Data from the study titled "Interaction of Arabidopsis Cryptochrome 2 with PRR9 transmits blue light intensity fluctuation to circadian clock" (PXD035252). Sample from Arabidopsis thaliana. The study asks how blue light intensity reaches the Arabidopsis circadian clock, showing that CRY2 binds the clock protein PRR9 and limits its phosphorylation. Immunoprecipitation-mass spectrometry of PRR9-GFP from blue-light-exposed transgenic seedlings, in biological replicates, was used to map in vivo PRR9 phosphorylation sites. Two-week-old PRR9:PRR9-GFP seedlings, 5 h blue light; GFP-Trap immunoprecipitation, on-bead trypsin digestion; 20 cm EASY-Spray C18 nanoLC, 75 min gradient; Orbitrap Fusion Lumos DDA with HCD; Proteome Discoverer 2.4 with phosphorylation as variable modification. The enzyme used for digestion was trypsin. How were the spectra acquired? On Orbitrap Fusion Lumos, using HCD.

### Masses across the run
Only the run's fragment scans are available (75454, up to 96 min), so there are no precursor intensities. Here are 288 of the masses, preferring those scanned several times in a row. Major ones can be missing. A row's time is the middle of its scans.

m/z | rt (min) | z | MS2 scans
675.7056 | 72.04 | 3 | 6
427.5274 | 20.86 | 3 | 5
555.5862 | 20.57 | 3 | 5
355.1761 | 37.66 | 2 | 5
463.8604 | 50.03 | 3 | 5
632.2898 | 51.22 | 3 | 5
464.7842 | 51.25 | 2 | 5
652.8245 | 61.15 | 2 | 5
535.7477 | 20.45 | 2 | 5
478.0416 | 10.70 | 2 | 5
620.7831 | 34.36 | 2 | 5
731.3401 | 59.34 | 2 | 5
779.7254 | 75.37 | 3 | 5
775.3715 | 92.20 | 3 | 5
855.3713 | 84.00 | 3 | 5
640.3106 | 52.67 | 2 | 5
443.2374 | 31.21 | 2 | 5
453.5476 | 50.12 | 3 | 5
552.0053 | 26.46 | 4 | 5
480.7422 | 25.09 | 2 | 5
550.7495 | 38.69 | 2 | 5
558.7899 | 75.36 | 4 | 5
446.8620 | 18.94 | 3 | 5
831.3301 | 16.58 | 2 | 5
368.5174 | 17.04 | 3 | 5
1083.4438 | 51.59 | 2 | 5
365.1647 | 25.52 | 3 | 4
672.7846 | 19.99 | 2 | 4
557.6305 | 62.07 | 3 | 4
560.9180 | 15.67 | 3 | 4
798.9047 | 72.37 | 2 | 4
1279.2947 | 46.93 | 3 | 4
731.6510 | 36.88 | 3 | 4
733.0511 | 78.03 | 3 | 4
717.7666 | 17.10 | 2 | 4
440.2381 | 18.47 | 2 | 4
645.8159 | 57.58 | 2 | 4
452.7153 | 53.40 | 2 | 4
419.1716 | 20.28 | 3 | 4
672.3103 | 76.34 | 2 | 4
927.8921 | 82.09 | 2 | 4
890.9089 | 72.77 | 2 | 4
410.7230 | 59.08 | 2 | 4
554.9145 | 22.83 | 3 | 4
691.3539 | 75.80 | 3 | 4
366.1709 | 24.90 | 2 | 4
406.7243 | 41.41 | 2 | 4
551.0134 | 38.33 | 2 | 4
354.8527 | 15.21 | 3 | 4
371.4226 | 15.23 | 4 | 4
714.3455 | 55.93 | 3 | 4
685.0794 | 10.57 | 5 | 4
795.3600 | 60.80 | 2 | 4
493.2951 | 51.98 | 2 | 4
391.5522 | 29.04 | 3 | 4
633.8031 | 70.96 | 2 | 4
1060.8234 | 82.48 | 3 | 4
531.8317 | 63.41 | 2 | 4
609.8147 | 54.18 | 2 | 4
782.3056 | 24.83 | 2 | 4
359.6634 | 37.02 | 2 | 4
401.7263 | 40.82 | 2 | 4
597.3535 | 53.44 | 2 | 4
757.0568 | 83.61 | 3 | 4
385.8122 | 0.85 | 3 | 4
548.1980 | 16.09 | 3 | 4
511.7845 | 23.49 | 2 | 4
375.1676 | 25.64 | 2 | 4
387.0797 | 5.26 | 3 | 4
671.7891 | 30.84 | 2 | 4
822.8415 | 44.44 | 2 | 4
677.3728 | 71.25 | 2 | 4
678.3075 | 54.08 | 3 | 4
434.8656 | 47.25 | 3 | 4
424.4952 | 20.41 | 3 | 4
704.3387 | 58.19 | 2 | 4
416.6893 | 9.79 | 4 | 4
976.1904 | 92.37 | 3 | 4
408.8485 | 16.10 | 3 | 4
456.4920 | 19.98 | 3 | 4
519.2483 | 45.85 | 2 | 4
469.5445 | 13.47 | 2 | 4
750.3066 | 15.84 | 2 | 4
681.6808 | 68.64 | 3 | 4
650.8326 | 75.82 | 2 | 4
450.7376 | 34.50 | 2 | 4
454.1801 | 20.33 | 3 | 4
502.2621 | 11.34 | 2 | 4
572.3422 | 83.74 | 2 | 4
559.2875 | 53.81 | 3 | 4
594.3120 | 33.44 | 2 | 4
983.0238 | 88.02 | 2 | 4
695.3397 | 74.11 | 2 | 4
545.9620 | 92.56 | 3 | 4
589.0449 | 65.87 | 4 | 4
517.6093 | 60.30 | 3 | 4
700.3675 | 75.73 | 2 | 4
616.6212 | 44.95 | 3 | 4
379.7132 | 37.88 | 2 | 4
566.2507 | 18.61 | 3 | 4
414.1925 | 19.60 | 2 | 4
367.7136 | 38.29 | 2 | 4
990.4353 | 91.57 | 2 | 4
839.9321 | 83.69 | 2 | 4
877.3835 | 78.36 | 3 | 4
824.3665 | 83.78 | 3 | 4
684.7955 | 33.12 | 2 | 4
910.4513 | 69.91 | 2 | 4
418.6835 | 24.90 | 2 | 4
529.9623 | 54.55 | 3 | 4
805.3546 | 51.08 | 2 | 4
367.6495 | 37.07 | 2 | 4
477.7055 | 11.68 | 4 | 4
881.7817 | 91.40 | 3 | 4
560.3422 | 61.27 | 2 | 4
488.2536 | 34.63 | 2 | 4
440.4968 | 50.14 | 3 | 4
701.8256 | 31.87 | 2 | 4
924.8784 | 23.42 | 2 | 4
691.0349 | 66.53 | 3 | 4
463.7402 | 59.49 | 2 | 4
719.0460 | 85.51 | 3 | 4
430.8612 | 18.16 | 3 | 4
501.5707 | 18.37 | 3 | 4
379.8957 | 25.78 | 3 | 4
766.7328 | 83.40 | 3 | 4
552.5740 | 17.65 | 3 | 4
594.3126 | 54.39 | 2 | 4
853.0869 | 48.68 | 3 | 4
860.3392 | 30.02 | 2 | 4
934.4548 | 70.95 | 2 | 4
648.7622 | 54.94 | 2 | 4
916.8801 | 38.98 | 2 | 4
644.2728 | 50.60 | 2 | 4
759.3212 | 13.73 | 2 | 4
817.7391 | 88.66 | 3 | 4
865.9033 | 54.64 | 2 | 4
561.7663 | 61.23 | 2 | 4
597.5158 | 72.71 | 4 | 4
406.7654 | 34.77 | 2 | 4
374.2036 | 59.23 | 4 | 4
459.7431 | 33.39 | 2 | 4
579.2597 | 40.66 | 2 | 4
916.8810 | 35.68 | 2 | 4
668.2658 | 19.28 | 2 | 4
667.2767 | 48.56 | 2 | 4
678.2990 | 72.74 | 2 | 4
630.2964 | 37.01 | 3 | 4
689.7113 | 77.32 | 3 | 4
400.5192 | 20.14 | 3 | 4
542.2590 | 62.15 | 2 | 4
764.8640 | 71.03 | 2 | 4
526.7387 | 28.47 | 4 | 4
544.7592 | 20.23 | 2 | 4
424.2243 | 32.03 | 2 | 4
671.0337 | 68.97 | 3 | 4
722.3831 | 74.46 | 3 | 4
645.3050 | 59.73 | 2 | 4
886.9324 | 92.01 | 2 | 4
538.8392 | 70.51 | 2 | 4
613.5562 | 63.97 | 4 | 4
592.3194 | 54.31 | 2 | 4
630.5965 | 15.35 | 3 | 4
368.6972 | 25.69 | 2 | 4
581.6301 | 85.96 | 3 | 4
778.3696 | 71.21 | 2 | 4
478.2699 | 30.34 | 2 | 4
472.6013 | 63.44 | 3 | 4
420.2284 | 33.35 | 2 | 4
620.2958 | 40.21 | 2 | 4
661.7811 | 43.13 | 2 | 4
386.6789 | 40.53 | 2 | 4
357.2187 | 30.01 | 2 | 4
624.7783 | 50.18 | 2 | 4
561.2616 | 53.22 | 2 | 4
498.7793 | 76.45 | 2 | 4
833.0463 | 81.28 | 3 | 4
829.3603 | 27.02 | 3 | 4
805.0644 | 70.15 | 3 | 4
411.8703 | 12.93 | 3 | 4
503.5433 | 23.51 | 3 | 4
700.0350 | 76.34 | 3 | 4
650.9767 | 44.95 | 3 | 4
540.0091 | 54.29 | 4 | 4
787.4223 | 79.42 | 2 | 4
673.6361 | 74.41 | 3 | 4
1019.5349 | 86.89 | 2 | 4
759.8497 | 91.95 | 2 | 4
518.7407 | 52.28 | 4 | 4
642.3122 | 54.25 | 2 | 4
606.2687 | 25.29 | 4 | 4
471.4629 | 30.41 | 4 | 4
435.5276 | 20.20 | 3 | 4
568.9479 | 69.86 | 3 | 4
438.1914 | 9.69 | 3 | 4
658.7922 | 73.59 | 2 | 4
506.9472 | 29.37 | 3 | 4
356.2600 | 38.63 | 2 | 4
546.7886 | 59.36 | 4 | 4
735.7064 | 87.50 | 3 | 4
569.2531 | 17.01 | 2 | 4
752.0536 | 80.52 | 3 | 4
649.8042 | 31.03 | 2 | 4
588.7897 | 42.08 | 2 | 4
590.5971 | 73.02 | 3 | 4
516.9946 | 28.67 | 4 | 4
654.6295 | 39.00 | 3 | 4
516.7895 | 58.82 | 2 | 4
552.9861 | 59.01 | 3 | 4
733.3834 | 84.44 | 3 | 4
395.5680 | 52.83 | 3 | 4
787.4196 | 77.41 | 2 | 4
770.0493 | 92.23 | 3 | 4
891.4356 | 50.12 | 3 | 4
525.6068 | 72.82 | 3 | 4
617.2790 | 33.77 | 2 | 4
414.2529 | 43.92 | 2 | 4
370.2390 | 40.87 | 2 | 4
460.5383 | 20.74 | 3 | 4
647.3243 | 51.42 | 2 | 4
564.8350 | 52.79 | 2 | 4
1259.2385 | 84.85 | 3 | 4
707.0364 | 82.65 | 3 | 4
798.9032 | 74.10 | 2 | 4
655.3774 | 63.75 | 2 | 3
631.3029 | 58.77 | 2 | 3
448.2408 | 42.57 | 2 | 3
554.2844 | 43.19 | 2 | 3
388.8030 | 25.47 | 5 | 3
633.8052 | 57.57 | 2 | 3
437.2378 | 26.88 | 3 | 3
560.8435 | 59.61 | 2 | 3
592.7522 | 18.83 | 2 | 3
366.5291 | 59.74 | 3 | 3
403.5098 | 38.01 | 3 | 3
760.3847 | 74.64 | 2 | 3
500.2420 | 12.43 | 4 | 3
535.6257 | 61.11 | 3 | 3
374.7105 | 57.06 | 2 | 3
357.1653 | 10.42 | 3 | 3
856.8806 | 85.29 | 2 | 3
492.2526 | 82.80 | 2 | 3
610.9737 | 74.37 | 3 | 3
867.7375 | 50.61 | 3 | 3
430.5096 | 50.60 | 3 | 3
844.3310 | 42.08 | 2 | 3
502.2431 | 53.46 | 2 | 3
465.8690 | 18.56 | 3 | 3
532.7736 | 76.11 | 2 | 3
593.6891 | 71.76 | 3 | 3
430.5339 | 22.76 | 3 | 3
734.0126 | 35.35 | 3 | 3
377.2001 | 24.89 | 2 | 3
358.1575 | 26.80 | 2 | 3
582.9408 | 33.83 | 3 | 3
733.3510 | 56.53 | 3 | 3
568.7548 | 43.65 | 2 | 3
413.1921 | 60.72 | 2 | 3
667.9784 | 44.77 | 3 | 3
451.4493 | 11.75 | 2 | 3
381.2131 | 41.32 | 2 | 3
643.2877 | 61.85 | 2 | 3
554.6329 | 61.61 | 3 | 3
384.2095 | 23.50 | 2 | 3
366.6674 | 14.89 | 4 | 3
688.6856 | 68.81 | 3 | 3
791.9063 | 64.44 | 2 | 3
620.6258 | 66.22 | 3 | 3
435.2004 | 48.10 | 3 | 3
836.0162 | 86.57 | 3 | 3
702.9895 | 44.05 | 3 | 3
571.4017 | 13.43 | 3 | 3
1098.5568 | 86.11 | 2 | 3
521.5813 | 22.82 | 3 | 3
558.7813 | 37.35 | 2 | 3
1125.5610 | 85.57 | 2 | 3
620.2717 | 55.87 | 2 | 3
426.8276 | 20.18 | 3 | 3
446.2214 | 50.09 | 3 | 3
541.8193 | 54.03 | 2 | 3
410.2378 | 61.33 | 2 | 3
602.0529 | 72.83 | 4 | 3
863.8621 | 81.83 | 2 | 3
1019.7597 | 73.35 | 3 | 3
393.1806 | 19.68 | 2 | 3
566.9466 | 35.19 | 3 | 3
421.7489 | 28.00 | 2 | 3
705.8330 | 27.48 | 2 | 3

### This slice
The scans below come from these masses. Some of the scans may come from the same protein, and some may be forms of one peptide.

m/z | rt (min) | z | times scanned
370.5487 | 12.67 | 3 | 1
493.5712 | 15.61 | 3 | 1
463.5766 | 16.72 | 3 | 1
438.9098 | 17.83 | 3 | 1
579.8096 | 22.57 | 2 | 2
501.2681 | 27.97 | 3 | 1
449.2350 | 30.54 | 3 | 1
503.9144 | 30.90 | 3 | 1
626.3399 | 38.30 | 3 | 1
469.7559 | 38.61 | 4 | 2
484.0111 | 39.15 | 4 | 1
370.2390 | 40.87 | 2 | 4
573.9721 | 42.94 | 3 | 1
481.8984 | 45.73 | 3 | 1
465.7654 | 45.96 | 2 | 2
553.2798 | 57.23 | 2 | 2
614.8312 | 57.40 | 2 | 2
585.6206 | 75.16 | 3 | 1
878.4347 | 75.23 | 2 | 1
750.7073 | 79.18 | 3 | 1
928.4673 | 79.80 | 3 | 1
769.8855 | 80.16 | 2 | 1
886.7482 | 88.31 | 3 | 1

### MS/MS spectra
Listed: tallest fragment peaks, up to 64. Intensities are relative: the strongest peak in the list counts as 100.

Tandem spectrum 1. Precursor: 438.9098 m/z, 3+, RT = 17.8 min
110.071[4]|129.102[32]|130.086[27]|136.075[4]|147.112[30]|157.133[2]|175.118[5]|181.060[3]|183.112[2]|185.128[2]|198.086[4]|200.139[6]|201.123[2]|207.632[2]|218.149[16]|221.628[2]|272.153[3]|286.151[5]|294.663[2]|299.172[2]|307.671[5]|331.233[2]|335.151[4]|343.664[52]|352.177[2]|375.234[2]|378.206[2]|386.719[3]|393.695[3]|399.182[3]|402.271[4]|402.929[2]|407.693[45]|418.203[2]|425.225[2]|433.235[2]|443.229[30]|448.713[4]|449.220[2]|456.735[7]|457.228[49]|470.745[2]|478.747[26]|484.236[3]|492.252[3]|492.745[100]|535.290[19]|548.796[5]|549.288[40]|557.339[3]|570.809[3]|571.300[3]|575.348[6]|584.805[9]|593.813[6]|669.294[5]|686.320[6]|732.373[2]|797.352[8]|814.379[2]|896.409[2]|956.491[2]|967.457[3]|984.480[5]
Ion assignments: 147.112 is y1, 218.149 is y2, 331.233 is y3, 402.271 is y4, 221.628 is b3 2+, 286.151 is b4 2+, 686.320 is b5, 343.664 is b5 2+, 814.379 is b6, 407.693 is b6 2+, 457.228 is b7 2+, 984.480 is b8, 492.745 is b8 2+, 549.288 is b9 2+, 584.805 is b10 2+, 129.102 is y1-H2O, 130.086 is y1-NH3, 200.139 is y2-H2O, 201.123 is y2-NH3, 425.225 is b3-NH3, 669.294 is b5-NH3, 335.151 is b5-NH3 2+, 797.352 is b6-NH3, 399.182 is b6-NH3 2+, 448.713 is b7-NH3 2+, 967.457 is b8-NH3, 484.236 is b8-NH3 2+, 956.491 is a8, 433.235 is precursor-NH3 3+, 157.133 is int AL-CO, 185.128 is int AL, 299.172 is int QVA
Match: RREEDQVALAK [0.99]
From: Coiled-coil domain-containing protein (At1g16210, A0A654EL43)

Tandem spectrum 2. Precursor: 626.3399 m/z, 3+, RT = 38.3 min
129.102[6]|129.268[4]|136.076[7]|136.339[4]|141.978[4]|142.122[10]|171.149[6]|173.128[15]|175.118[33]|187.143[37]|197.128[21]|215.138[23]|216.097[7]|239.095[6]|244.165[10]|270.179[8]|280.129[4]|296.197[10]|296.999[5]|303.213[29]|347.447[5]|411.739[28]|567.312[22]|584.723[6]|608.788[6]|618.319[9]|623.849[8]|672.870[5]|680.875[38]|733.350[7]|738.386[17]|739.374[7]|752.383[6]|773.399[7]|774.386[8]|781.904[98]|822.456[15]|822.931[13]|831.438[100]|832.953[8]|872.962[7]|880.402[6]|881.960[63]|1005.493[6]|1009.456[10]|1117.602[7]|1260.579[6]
Ion assignments: 175.118 is y1, 303.213 is y2, 411.739 is y6 2+, 567.312 is y9 2+, 623.849 is y10 2+, 680.875 is y11 2+, 738.386 is y12 2+, 781.904 is y13 2+, 831.438 is y14 2+, 881.960 is y15 2+, 215.138 is b2, 822.931 is y14-NH3 2+, 872.962 is y15-H2O 2+, 197.128 is b2-H2O, 296.197 is b3-H2O, 187.143 is a2
Match: ITVSDNLPVDRHPEKR picked at isotope +1 [0.99]
From: Coiled-coil domain-containing protein (At1g16210, A0A654EL43)

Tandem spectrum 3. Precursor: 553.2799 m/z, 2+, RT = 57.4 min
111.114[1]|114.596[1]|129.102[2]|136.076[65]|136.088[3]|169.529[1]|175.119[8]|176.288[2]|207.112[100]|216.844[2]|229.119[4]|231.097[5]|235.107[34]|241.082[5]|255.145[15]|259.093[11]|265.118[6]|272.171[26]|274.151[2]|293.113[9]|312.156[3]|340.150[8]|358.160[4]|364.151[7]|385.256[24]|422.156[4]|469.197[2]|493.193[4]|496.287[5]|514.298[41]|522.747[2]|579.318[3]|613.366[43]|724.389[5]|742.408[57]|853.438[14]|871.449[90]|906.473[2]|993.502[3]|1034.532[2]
Ion assignments: 175.119 is y1, 272.171 is y2, 385.256 is y3, 514.298 is y4, 613.366 is y5, 742.408 is y6, 871.449 is y7, 235.107 is b2, 364.151 is b3, 493.193 is b4, 255.145 is y2-NH3, 496.287 is y4-H2O, 853.438 is y7-H2O, 207.112 is a2, 229.119 is int EV, 231.097 is int EE-CO, 241.082 is int EE-H2O, 259.093 is int EE, 265.118 is int YE-CO, 293.113 is int YE, 340.150 is int EEV-H2O, 358.160 is int EEV, 422.156 is int YEE, 136.076 is imm. Y
Match: AYEEVELPR [0.99]
From: Coiled-coil domain-containing protein (At1g16210, A0A654EL43)

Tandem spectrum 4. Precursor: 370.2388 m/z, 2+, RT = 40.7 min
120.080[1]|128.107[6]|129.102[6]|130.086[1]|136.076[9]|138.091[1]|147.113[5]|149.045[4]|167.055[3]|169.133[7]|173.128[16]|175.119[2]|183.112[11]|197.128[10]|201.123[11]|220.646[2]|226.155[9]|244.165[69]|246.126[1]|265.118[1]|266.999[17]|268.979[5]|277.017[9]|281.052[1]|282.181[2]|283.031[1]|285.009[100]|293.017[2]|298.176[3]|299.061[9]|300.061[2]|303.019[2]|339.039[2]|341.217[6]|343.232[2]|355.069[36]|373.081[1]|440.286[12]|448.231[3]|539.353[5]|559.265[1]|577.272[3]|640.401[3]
Ion assignments: 147.113 is y1, 244.165 is y2, 343.232 is y3, 440.286 is y4, 220.646 is y4 2+, 539.353 is y5, 640.401 is y6, 201.123 is b2, 129.102 is y1-H2O, 130.086 is y1-NH3, 226.155 is y2-H2O, 183.112 is b2-H2O, 282.181 is b3-H2O, 173.128 is a2, 298.176 is int TVP
Match: VTVPVPK [0.99]
From: Coiled-coil domain-containing protein (At1g16210, A0A654EL43)

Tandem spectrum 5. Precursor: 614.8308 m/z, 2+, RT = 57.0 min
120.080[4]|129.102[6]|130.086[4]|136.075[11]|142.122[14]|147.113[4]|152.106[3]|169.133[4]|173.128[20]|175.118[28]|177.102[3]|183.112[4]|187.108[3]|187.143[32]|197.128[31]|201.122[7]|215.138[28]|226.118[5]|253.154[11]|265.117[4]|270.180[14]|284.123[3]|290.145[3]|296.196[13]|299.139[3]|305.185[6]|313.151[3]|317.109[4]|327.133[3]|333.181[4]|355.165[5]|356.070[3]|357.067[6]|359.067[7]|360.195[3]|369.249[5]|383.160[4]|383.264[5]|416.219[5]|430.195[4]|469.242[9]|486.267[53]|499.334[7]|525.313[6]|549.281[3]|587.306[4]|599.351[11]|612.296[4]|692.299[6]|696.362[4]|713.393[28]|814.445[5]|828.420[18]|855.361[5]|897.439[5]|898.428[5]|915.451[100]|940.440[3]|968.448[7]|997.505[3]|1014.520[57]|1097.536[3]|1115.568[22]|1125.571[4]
Ion assignments: 175.118 is y1, 290.145 is y2, 486.267 is y4, 599.351 is y5, 713.393 is y6, 828.420 is y7, 915.451 is y8, 1014.520 is y9, 1115.568 is y10, 215.138 is b2, 469.242 is y4-NH3, 696.362 is y6-NH3, 897.439 is y8-H2O, 898.428 is y8-NH3, 549.281 is y10-H2O 2+, 197.128 is b2-H2O, 296.196 is b3-H2O, 612.296 is b6-H2O, 187.143 is a2, 173.128 is int TV-CO, 183.112 is int TV-H2O, 187.108 is int VS, 201.122 is int TV, 317.109 is int SDN, 430.195 is int SDNL
Match: ITVSDNLPVDR [0.99]
From: Coiled-coil domain-containing protein (At1g16210, A0A654EL43)

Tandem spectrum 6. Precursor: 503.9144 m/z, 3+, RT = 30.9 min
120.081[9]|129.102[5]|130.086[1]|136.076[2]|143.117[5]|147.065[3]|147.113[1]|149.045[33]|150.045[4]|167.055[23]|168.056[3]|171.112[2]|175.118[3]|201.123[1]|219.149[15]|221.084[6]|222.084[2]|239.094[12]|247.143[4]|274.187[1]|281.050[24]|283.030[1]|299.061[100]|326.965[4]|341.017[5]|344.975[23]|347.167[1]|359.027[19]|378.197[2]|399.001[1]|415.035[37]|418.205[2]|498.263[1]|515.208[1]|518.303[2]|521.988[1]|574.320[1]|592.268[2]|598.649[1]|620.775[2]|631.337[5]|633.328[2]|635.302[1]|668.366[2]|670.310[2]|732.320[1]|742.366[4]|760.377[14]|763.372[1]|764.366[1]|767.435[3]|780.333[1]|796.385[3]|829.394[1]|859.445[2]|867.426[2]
Ion assignments: 175.118 is y1, 518.303 is y4, 633.328 is y5, 796.385 is y6, 867.426 is y7, 592.268 is y10 2+, 620.775 is y11 2+, 670.310 is y12 2+, 171.112 is b2, 143.117 is a2, 136.076 is imm. Y
Match: GIVGDSNAYDQSKR [0.90]
From: hypothetical protein (AT9943_LOCUS11645, A0A7G2EMB4)
Probably co-isolated: FVEGPVSGSK, charge 2, m/z 503.76; its peaks: 147.113 is y1, 247.143 is b2, 378.197 is y4, 574.320 is y6, 631.337 is y7, 760.377 is y8, 859.445 is y9

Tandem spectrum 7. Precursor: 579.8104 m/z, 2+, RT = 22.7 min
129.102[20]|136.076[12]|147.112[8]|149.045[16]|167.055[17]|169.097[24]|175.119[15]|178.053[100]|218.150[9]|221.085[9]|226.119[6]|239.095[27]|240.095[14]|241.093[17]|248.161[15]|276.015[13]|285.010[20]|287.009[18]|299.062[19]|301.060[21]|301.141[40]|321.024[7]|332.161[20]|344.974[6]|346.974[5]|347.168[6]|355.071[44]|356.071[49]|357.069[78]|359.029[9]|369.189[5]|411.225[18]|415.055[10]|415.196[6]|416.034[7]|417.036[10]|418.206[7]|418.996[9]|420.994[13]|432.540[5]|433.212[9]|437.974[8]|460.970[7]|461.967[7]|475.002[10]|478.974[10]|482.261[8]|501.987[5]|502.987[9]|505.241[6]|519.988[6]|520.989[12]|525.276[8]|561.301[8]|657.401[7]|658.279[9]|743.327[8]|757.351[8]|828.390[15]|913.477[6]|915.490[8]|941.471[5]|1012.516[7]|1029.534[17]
Against scan 1, this peptide measures about 156.10 Da lighter. Recurring here: that scan's y1 and y2. Shifted by that mass: that scan's b6 to 658.279 (b5 here), b8 to 828.390 (b7 here).
Ion assignments: 147.112 is y1, 218.150 is y2, 415.196 is b3, 658.279 is b5, 757.351 is b6, 828.390 is b7, 941.471 is b8, 1012.516 is b9, 129.102 is y1-H2O, 913.477 is a8
Match: REEDQVALAK [0.90]
From: Coiled-coil domain-containing protein (At1g16210, A0A654EL43)

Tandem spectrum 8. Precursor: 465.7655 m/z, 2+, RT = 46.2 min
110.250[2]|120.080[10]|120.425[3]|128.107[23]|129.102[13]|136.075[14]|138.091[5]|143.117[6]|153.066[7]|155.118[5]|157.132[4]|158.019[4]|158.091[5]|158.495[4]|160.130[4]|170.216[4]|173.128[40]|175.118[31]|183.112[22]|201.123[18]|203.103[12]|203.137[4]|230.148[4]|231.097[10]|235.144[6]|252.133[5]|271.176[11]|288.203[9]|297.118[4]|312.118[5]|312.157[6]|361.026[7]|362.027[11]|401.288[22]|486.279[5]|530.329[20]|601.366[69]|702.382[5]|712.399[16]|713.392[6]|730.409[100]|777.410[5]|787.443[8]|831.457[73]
Ion assignments: 175.118 is y1, 288.203 is y2, 401.288 is y3, 530.329 is y4, 601.366 is y5, 730.409 is y6, 831.457 is y7, 201.123 is b2, 158.091 is y1-NH3, 271.176 is y2-NH3, 712.399 is y6-H2O, 183.112 is b2-H2O, 312.157 is b3-H2O, 173.128 is a2, 203.103 is int TE-CO, 231.097 is int TE
Match: VTEAELIR [0.99]
From: Coiled-coil domain-containing protein (At1g16210, A0A654EL43)

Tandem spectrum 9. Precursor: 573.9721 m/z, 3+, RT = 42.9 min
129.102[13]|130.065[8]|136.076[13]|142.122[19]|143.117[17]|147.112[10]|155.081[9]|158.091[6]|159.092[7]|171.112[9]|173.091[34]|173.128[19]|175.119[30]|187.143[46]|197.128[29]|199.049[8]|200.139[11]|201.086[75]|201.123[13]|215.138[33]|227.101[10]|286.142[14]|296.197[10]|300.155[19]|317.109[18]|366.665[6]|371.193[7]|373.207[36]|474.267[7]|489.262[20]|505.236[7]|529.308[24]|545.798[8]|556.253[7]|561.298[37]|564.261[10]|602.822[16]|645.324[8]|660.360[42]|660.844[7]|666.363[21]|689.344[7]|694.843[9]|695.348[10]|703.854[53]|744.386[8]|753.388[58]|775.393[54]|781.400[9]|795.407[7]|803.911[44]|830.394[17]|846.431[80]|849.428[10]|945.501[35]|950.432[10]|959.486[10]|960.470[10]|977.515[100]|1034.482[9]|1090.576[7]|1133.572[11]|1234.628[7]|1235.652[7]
Relative to scan 5, this peptide measures about 491.25 Da heavier. Recurring here: scan 5's b2. Shifted by that mass: that scan's y1 to 666.363 (y5 here), y2 to 781.400 (y6 here), y4 to 977.515 (y8 here).
Ion assignments: 147.112 is y1, 373.207 is y3, 666.363 is y5, 781.400 is y6, 977.515 is y8, 489.262 is y8 2+, 545.798 is y9 2+, 602.822 is y10 2+, 703.854 is y12 2+, 753.388 is y13 2+, 803.911 is y14 2+, 215.138 is b2, 129.102 is y1-H2O, 694.843 is y12-H2O 2+, 695.348 is y12-NH3 2+, 744.386 is y13-H2O 2+, 795.407 is y14-NH3 2+, 197.128 is b2-H2O, 296.197 is b3-H2O, 187.143 is a2, 173.128 is int TV-CO, 201.123 is int TV, 227.101 is int PE, 317.109 is int SDN
Match: ITVSDNLPVDRHPEK [0.99]
From: Coiled-coil domain-containing protein (At1g16210, A0A654EL43)
Probably co-isolated: AEVADVSEAVR, charge 2, m/z 573.29; its peaks: 175.119 is y1, 201.086 is b2, 300.155 is b3, 371.193 is b4, 474.267 is y4, 561.298 is y5, 775.393 is y7, 846.431 is y8, 945.501 is y9

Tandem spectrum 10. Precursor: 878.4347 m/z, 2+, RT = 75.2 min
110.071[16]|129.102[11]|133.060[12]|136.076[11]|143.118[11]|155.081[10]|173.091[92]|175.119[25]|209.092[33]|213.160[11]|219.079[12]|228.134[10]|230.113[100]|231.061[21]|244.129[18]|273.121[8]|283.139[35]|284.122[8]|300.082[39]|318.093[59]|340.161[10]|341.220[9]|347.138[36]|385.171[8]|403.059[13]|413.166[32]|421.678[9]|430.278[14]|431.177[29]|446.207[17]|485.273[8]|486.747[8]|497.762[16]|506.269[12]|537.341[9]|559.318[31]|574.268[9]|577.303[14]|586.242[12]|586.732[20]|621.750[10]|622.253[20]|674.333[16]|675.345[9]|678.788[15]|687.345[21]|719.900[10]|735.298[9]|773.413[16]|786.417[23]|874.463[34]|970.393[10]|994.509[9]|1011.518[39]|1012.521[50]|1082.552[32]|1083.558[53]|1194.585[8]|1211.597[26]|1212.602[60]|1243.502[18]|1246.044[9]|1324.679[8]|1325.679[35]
Ion assignments: 175.119 is y1, 430.278 is y4, 559.318 is y5, 773.413 is y7, 874.463 is y8, 1011.518 is y9, 506.269 is y9 2+, 1082.552 is y10, 1211.597 is y11, 1324.679 is y12, 231.061 is b2, 318.093 is b3, 431.177 is b4, 1194.585 is y11-NH3, 300.082 is b3-H2O, 413.166 is b4-H2O, 110.071 is imm. H, 1012.521 is y9 isotope, 1083.558 is y10 isotope, 1212.602 is y11 isotope, 1325.679 is y12 isotope
Match: DDSLIEAHTVDEALAR picked at isotope +1 [0.99]
From: Coiled-coil domain-containing protein (At1g16210, A0A654EL43)

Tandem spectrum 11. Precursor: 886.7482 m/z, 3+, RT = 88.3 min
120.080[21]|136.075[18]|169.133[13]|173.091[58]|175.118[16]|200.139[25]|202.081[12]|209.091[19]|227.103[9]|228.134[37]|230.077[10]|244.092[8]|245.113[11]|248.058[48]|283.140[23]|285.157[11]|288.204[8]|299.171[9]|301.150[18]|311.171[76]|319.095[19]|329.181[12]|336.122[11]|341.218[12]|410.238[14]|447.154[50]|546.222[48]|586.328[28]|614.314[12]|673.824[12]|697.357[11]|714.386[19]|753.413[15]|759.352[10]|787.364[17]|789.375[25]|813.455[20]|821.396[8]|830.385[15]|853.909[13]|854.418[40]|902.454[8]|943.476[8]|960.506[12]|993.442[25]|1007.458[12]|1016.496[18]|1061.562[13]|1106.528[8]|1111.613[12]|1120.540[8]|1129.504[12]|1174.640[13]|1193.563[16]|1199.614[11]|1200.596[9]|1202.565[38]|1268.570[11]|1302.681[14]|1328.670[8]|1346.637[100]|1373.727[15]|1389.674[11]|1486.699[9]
Ion assignments: 175.118 is y1, 288.204 is y2, 789.375 is y6, 902.454 is y7, 1016.496 is y8, 1202.565 is y10, 1486.699 is y13, 230.077 is b2, 202.081 is a2, 120.080 is imm. F
Match: DNPPC[Carbamidomethyl]NTLFIGNLGENINEEELR [0.90]
From: hypothetical protein (AT9943_LOCUS11645, A0A7G2EMB4)
Probably co-isolated: NLTVPELTQQMWDAK, charge 2, m/z 887.45; its peaks: 228.134 is b2, 329.181 is b3, 1007.458 is y8, 1120.540 is y9, 1346.637 is y11

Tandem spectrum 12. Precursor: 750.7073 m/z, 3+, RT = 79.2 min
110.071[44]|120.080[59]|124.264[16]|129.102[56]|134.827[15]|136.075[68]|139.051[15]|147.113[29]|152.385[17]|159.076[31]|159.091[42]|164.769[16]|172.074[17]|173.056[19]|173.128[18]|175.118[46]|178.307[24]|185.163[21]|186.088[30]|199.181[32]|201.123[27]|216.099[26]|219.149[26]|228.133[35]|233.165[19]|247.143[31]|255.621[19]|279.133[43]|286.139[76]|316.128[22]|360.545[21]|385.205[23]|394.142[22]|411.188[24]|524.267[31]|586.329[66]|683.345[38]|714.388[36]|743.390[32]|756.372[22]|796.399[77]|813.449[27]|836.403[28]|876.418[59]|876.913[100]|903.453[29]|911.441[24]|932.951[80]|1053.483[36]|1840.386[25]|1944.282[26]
Ion assignments: 175.118 is y1, 683.345 is y11 2+, 796.399 is y13 2+, 876.418 is y14 2+, 932.951 is y15 2+, 173.056 is b2, 286.139 is b3, 385.205 is b4, 136.075 is imm. Y, 876.913 is y14 2+ isotope
Match: GDLVIC[Carbamidomethyl]PEGTTC[Carbamidomethyl]REPYLLR picked at isotope +1 [0.90]
From: Glycerol-3-phosphate 2-O-acyltransferase 4 (GPAT4, Q9LMM0)

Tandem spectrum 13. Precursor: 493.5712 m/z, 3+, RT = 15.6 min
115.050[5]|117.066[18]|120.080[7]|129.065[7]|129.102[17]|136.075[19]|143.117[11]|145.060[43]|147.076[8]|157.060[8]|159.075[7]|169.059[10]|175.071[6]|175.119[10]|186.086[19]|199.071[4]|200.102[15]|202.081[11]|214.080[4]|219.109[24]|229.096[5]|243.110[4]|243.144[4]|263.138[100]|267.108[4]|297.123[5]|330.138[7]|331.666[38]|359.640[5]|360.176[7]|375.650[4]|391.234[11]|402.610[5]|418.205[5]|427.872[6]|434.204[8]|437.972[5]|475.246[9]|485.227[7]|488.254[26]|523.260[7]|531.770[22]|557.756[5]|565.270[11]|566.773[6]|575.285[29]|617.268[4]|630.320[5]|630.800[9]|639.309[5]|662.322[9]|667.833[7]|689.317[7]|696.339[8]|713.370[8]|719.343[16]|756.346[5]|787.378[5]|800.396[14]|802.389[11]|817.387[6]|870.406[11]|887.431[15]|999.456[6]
Ion assignments: 263.138 is y2, 391.234 is y3, 488.254 is y9 2+, 531.770 is y10 2+, 575.285 is y11 2+, 639.309 is y12 2+, 667.833 is y13 2+, 696.339 is y14 2+, 145.060 is b2, 202.081 is b3, 330.138 is b4, 523.260 is y10-NH3 2+, 566.773 is y11-NH3 2+, 630.800 is y12-NH3 2+, 117.066 is a2, 115.050 is int GG, 147.076 is int SS-CO, 157.060 is int SS-H2O, 175.071 is int SS, 186.086 is int GQ, 243.110 is int GGQ, 243.144 is int NK, 120.080 is imm. F
Match: SGGQSSGGNNNKKPF [0.99]
From: Histone deacetylase HDT2 (HDT2, Q56WH4)

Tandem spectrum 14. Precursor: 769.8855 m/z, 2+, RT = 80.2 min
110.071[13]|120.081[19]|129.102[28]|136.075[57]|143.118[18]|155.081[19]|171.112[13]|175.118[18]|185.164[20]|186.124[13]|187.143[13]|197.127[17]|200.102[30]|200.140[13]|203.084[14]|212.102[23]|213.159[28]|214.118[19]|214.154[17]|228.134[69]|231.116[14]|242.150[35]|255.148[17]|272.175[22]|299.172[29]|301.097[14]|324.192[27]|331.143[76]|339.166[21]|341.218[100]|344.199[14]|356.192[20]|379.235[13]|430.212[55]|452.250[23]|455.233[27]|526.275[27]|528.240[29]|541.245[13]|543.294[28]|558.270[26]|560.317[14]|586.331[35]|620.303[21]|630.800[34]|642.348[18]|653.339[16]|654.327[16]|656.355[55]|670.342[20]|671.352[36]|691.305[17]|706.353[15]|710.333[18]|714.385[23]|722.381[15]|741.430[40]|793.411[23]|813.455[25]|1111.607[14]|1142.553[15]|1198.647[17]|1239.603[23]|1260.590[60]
Ion assignments: 722.381 is y6, 793.411 is y7, 1142.553 is y10, 1239.603 is y11, 620.303 is y11 2+, 129.102 is y1-H2O, 272.175 is a2, 120.081 is imm. F, 136.075 is imm. Y
Match: WLPGYEASQVNFK [0.90]
From: hypothetical protein (AT9943_LOCUS11645, A0A7G2EMB4)

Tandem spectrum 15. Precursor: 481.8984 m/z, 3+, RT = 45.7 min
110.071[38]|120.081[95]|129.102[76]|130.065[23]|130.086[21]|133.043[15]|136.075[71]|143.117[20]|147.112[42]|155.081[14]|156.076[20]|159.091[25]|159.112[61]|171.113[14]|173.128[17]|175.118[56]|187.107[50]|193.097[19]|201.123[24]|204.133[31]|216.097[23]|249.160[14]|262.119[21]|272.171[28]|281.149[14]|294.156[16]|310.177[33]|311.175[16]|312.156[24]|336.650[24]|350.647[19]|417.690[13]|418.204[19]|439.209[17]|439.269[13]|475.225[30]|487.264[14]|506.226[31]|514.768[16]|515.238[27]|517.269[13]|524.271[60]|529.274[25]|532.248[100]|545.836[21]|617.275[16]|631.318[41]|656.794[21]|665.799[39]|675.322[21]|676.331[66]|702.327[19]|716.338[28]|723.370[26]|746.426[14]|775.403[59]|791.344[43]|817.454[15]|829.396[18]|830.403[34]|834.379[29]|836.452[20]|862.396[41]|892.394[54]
Ion assignments: 175.118 is y1, 418.204 is y4, 475.225 is y5, 532.248 is y6, 631.318 is y7, 791.344 is y8, 892.394 is y9, 617.275 is y12 2+, 665.799 is y13 2+, 506.226 is y10-H2O 2+, 656.794 is y13-H2O 2+, 439.209 is int PGFH, 110.071 is imm. H, 120.081 is imm. F, 133.043 is imm. C(cam)
Match: LPGFHTC[Carbamidomethyl]VGGGGER [0.99]
From: Monodehydroascorbate reductase, chloroplastic/mitochondrial (MDAR5, P92947)

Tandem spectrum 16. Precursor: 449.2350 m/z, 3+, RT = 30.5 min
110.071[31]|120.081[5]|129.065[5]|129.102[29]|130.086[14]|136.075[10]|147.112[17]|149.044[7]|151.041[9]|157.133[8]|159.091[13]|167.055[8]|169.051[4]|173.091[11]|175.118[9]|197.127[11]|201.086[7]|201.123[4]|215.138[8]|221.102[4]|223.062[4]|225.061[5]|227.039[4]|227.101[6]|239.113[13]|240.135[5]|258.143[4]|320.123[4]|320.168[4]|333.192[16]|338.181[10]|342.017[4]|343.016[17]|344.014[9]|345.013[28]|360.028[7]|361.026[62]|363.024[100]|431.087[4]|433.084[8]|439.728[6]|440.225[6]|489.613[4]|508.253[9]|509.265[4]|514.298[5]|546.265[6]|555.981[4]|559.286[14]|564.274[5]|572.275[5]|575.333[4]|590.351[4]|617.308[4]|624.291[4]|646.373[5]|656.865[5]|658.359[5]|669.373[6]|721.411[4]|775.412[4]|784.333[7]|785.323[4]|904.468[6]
Ion assignments: 147.112 is y1, 646.373 is y5, 775.412 is y6, 904.468 is y7, 129.102 is y1-H2O, 130.086 is y1-NH3, 258.143 is y2-H2O, 508.253 is y8-NH3 2+, 572.275 is y9-H2O 2+, 157.133 is a2
Match: LAEQEEKELEK [0.90]
From: Coiled-coil domain-containing protein (At1g16210, A0A654EL43)
Probably co-isolated: HTVPEWK, charge 2, m/z 448.73; its peaks: 239.113 is b2, 333.192 is y2, 338.181 is b3, 559.286 is y4, 564.274 is b5, 658.359 is y5

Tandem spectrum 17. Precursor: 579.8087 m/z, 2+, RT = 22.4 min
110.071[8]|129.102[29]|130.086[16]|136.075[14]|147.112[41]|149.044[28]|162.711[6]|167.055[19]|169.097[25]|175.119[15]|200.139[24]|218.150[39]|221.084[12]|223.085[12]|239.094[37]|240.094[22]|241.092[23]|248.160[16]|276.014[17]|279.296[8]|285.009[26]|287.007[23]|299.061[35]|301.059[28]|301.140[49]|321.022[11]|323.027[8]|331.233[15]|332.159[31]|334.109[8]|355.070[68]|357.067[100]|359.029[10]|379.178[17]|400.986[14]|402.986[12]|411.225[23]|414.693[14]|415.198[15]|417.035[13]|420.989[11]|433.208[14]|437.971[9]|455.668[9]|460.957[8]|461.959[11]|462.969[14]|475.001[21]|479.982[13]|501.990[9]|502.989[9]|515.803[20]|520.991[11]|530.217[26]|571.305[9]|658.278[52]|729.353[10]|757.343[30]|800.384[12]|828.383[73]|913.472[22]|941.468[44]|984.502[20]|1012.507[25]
The same precursor as scan 7 and at about the same time. Recurring here: that scan's b3, b5, b6, b7, b8, b9, y1 and y2.
Ion assignments: 147.112 is y1, 218.150 is y2, 331.233 is y3, 415.198 is b3, 530.217 is b4, 658.278 is b5, 757.343 is b6, 379.178 is b6 2+, 828.383 is b7, 414.693 is b7 2+, 941.468 is b8, 1012.507 is b9, 129.102 is y1-H2O, 130.086 is y1-NH3, 200.139 is y2-H2O, 984.502 is y9-H2O, 729.353 is a6, 800.384 is a7, 913.472 is a8
Match: REEDQVALAK [0.99]
From: Coiled-coil domain-containing protein (At1g16210, A0A654EL43)

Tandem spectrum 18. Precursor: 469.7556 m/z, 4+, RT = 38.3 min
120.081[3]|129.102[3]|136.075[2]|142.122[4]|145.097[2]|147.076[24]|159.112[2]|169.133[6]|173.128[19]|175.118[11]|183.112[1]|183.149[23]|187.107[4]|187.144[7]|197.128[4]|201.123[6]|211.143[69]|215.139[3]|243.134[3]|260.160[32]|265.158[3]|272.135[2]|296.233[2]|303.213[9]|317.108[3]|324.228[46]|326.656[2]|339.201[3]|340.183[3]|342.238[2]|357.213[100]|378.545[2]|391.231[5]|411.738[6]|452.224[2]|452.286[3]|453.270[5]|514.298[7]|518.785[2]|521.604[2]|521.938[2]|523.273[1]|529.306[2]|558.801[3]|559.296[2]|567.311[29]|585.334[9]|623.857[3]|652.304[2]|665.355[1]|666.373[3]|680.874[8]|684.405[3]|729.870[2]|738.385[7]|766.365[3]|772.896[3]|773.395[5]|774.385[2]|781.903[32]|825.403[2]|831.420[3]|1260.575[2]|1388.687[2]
Relative to scan 9, this peptide measures about 156.10 Da heavier. Recurring here: scan 9's b2. Shifted by that mass, divided by the ion's charge: that scan's y1 to 303.213 (y2 here), y3 to 529.306 (y4 here), y8 2+ to 567.311 (y9 2+ here), y9 2+ to 623.857 (y10 2+ here), y10 2+ to 680.874 (y11 2+ here).
Ion assignments: 175.118 is y1, 303.213 is y2, 529.306 is y4, 265.158 is y4 2+, 666.373 is y5, 411.738 is y6 2+, 518.785 is y8 2+, 567.311 is y9 2+, 378.545 is y9 3+, 623.857 is y10 2+, 680.874 is y11 2+, 738.385 is y12 2+, 781.903 is y13 2+, 521.604 is y13 3+, 215.139 is b2, 558.801 is y9-NH3 2+, 729.870 is y12-NH3 2+, 772.896 is y13-H2O 2+, 773.395 is y13-NH3 2+, 197.128 is b2-H2O, 187.144 is a2, 317.108 is int SDN, 521.938 is y13 3+ isotope
Match: ITVSDNLPVDRHPEKR [0.99]
From: Coiled-coil domain-containing protein (At1g16210, A0A654EL43)

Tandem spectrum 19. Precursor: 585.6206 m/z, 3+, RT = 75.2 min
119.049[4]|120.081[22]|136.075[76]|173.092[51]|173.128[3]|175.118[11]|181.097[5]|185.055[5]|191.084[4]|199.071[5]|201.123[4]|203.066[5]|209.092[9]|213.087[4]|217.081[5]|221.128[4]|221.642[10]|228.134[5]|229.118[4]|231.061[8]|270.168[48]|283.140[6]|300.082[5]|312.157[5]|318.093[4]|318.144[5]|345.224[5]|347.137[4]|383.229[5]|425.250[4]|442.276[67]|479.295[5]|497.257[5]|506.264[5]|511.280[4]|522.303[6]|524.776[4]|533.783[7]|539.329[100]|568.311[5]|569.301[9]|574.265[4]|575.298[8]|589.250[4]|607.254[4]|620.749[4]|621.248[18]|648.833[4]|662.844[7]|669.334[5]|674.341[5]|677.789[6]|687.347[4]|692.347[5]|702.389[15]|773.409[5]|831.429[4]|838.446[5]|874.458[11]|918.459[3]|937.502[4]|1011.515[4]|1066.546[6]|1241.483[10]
Ion assignments: 175.118 is y1, 674.341 is y6, 773.409 is y7, 874.458 is y8, 1011.515 is y9, 506.264 is y9 2+, 662.844 is y12 2+, 231.061 is b2, 318.093 is b3, 497.257 is y9-H2O 2+, 300.082 is b3-H2O, 203.066 is a2
Match: DDSLIEAHTVDEALAR [0.90]
From: Coiled-coil domain-containing protein (At1g16210, A0A654EL43)

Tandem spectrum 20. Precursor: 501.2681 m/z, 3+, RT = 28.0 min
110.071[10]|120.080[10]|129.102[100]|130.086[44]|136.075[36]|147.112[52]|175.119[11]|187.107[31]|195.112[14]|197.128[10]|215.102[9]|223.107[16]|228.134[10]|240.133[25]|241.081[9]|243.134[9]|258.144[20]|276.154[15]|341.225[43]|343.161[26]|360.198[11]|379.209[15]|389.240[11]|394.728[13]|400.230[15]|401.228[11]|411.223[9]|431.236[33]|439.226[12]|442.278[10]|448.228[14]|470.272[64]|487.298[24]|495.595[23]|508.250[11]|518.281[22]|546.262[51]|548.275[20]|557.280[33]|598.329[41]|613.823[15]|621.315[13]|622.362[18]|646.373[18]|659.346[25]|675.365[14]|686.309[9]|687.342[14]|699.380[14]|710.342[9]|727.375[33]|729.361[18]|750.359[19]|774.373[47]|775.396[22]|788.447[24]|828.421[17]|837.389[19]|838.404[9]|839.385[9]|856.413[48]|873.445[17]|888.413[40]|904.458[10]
Against scan 16, the neutral mass is about 156.10 Da heavier. The peaks in common include that scan's y1, y5 and y7.
Ion assignments: 147.112 is y1, 276.154 is y2, 389.240 is y3, 518.281 is y4, 646.373 is y5, 904.458 is y7, 341.225 is b3, 470.272 is b4, 598.329 is b5, 727.375 is b6, 856.413 is b7, 557.280 is b9 2+, 613.823 is b10 2+, 129.102 is y1-H2O, 130.086 is y1-NH3, 258.144 is y2-H2O, 379.209 is y6-H2O 2+, 508.250 is y8-NH3 2+, 710.342 is b6-NH3, 838.404 is b7-H2O, 839.385 is b7-NH3, 548.275 is b9-H2O 2+, 442.278 is a4, 699.380 is a6, 828.421 is a7, 495.595 is precursor-NH3 3+
Match: RLAEQEEKELEK [0.99]
From: Coiled-coil domain-containing protein (At1g16210, A0A654EL43)

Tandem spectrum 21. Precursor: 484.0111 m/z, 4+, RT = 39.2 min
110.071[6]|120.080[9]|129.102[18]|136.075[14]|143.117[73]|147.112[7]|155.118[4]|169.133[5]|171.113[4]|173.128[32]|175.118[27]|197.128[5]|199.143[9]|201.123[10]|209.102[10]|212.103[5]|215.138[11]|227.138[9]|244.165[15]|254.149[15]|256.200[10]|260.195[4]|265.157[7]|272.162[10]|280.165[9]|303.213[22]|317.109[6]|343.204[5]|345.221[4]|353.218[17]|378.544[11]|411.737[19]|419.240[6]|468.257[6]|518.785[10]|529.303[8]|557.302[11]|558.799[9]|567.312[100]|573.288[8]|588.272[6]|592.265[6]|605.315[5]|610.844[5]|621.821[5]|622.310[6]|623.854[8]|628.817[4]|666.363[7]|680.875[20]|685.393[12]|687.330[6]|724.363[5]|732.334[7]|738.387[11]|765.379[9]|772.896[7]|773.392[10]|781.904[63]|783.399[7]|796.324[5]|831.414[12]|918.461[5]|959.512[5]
Relative to scan 18, the neutral mass is about 57.02 Da heavier. Shared peaks include scan 18's y6 2+, y8 2+, y9 2+, y9 3+, y10 2+, y11 2+, y12 2+ and y13 2+. Moved by the same mass: scan 18's b2 to 272.162.
Ion assignments: 175.118 is y1, 303.213 is y2, 529.303 is y4, 265.157 is y4 2+, 666.363 is y5, 411.737 is y6 2+, 518.785 is y8 2+, 567.312 is y9 2+, 378.544 is y9 3+, 623.854 is y10 2+, 680.875 is y11 2+, 738.387 is y12 2+, 781.904 is y13 2+, 171.113 is b1, 272.162 is b2, 573.288 is b5, 687.330 is b6, 558.799 is y9-NH3 2+, 772.896 is y13-H2O 2+, 773.392 is y13-NH3 2+, 254.149 is b2-H2O, 353.218 is b3-H2O, 143.117 is a1, 244.165 is a2, 169.133 is int PV-CO, 173.128 is int TV-CO, 197.128 is int PV, 201.123 is int TV, 317.109 is int SDN, 468.257 is int PVDR, 605.315 is int PVDRH, 110.071 is imm. H
Match: [Carbamidomethyl]-ITVSDNLPVDRHPEKR [0.80]
From: Coiled-coil domain-containing protein (At1g16210, A0A654EL43), if the peptide is right

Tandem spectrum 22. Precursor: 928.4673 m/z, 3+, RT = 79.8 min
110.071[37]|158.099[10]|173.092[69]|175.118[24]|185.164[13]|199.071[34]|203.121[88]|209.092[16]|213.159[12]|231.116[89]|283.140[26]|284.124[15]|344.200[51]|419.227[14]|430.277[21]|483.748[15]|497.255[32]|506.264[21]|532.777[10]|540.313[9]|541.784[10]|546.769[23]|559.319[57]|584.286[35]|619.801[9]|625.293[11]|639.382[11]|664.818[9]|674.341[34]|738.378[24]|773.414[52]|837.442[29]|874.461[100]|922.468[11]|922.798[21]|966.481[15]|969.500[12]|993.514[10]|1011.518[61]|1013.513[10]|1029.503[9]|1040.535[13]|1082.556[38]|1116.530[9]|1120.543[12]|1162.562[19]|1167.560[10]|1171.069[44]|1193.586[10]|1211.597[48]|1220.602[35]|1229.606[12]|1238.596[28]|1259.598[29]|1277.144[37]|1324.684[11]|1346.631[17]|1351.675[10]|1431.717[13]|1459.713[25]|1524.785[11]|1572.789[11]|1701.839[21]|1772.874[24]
Relative to scan 19, this peptide measures about 1028.54 Da heavier. Shared peaks include scan 19's y1, y6, y7, y8, y9 and y9 2+. Shifted by that mass: scan 19's b2 to 1259.598 (b11 here), b3 to 1346.631 (b12 here).
Ion assignments: 175.118 is y1, 430.277 is y4, 559.319 is y5, 674.341 is y6, 773.414 is y7, 874.461 is y8, 1011.518 is y9, 506.264 is y9 2+, 1082.556 is y10, 541.784 is y10 2+, 1211.597 is y11, 1324.684 is y12, 1524.785 is y14, 1120.543 is y20 2+, 1171.069 is y21 2+, 1220.602 is y22 2+, 1277.144 is y23 2+, 231.116 is b2, 344.200 is b3, 1259.598 is b11, 1346.631 is b12, 1459.713 is b13, 1572.789 is b14, 1701.839 is b15, 1772.874 is b16, 993.514 is y9-H2O, 497.255 is y9-H2O 2+, 532.777 is y10-H2O 2+, 1193.586 is y11-H2O, 1162.562 is y21-NH3 2+, 664.818 is b12-H2O 2+, 203.121 is a2, 1431.717 is a13, 922.468 is precursor-H2O 3+, 922.798 is precursor-NH3 3+, 185.164 is int VL-CO, 213.159 is int VL, 110.071 is imm. H
Match: MVLVTNTNRDDSLIEAHTVDEALAR [0.99]
From: Coiled-coil domain-containing protein (At1g16210, A0A654EL43)

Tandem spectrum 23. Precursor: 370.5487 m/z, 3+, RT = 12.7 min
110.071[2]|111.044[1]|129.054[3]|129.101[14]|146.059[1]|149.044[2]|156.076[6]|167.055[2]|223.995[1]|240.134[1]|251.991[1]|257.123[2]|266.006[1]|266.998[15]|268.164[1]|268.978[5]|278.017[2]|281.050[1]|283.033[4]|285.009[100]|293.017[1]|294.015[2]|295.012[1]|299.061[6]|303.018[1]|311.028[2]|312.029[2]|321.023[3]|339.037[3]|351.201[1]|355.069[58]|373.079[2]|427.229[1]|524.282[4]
Ion assignments: 156.076 is y1, 257.123 is y2, 427.229 is y4, 524.282 is y5, 110.071 is imm. H
Match: LKSEKPGLTH [0.65]
From: Coiled-coil domain-containing protein (At1g16210, A0A654EL43), if the peptide is right

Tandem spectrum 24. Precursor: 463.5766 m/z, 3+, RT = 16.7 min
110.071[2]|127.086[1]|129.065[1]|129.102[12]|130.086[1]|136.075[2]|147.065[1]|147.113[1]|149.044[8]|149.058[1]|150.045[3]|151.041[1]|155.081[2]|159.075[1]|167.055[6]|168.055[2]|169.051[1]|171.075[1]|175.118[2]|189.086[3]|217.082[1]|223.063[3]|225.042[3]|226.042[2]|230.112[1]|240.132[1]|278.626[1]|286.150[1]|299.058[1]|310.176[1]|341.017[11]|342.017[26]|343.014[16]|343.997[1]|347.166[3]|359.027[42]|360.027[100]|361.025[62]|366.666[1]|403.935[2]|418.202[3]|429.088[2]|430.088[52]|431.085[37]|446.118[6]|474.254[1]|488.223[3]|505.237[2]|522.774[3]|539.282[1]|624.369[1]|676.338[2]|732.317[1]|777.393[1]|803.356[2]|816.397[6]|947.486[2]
Ion assignments: 147.113 is y1, 310.176 is y2, 539.282 is y4, 676.338 is y5, 777.393 is y6, 947.486 is y8, 474.254 is y8 2+, 522.774 is y9 2+, 217.082 is b2, 129.102 is y1-H2O, 130.086 is y1-NH3, 189.086 is a2, 110.071 is imm. H, 136.075 is imm. Y
Match: SEKPGLTHTQYK [0.90]
From: Coiled-coil domain-containing protein (At1g16210, A0A654EL43)

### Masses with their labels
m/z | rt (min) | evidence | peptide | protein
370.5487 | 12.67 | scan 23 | LKSEKPGLTH (uncertain) | Coiled-coil domain-containing protein (A0A654EL43), if the peptide is right
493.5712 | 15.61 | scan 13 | SGGQSSGGNNNKKPF | HDT2
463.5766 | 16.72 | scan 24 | SEKPGLTHTQYK | Coiled-coil domain-containing protein (A0A654EL43)
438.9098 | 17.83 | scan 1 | RREEDQVALAK | Coiled-coil domain-containing protein (A0A654EL43)
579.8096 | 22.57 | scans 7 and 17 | REEDQVALAK | Coiled-coil domain-containing protein (A0A654EL43)
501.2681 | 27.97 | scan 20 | RLAEQEEKELEK | Coiled-coil domain-containing protein (A0A654EL43)
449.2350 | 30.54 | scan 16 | LAEQEEKELEK | Coiled-coil domain-containing protein (A0A654EL43)
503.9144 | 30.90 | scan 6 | GIVGDSNAYDQSKR | hypothetical protein (A0A7G2EMB4)
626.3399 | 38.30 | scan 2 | ITVSDNLPVDRHPEKR picked at isotope +1 | Coiled-coil domain-containing protein (A0A654EL43)
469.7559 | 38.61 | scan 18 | ITVSDNLPVDRHPEKR | Coiled-coil domain-containing protein (A0A654EL43)
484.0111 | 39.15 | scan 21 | [Carbamidomethyl]-ITVSDNLPVDRHPEKR (uncertain) | Coiled-coil domain-containing protein (A0A654EL43), if the peptide is right
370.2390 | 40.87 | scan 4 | VTVPVPK | Coiled-coil domain-containing protein (A0A654EL43)
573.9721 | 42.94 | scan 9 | ITVSDNLPVDRHPEK | Coiled-coil domain-containing protein (A0A654EL43)
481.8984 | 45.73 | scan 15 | LPGFHTC[Carbamidomethyl]VGGGGER | MDAR5
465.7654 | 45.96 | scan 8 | VTEAELIR | Coiled-coil domain-containing protein (A0A654EL43)
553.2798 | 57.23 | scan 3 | AYEEVELPR | Coiled-coil domain-containing protein (A0A654EL43)
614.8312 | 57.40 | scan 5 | ITVSDNLPVDR | Coiled-coil domain-containing protein (A0A654EL43)
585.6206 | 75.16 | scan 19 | DDSLIEAHTVDEALAR | Coiled-coil domain-containing protein (A0A654EL43)
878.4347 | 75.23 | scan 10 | DDSLIEAHTVDEALAR picked at isotope +1 | Coiled-coil domain-containing protein (A0A654EL43)
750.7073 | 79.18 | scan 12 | GDLVIC[Carbamidomethyl]PEGTTC[Carbamidomethyl]REPYLLR picked at isotope +1 | GPAT4
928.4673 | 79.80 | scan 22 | MVLVTNTNRDDSLIEAHTVDEALAR | Coiled-coil domain-containing protein (A0A654EL43)
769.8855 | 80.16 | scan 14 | WLPGYEASQVNFK | hypothetical protein (A0A7G2EMB4)
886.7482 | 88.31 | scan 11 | DNPPC[Carbamidomethyl]NTLFIGNLGENINEEELR | hypothetical protein (A0A7G2EMB4)

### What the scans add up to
- Scans 1, 2, 3, 4, 5, 7, 8, 9, 10, 16, 17, 18, 19, 20, 22 and 24: 13 peptides of Coiled-coil domain-containing protein (At1g16210, A0A654EL43). These scans cover residues 71-82, 94-119, 140-180, 187-195 and 198-209 of its 234 residues. Scans 21 and 23 may belong here too.
- Scans 6, 11 and 14: 3 peptides of hypothetical protein (AT9943_LOCUS11645, A0A7G2EMB4). These scans cover residues 81-93, 143-156 and 228-250 of its 340 residues.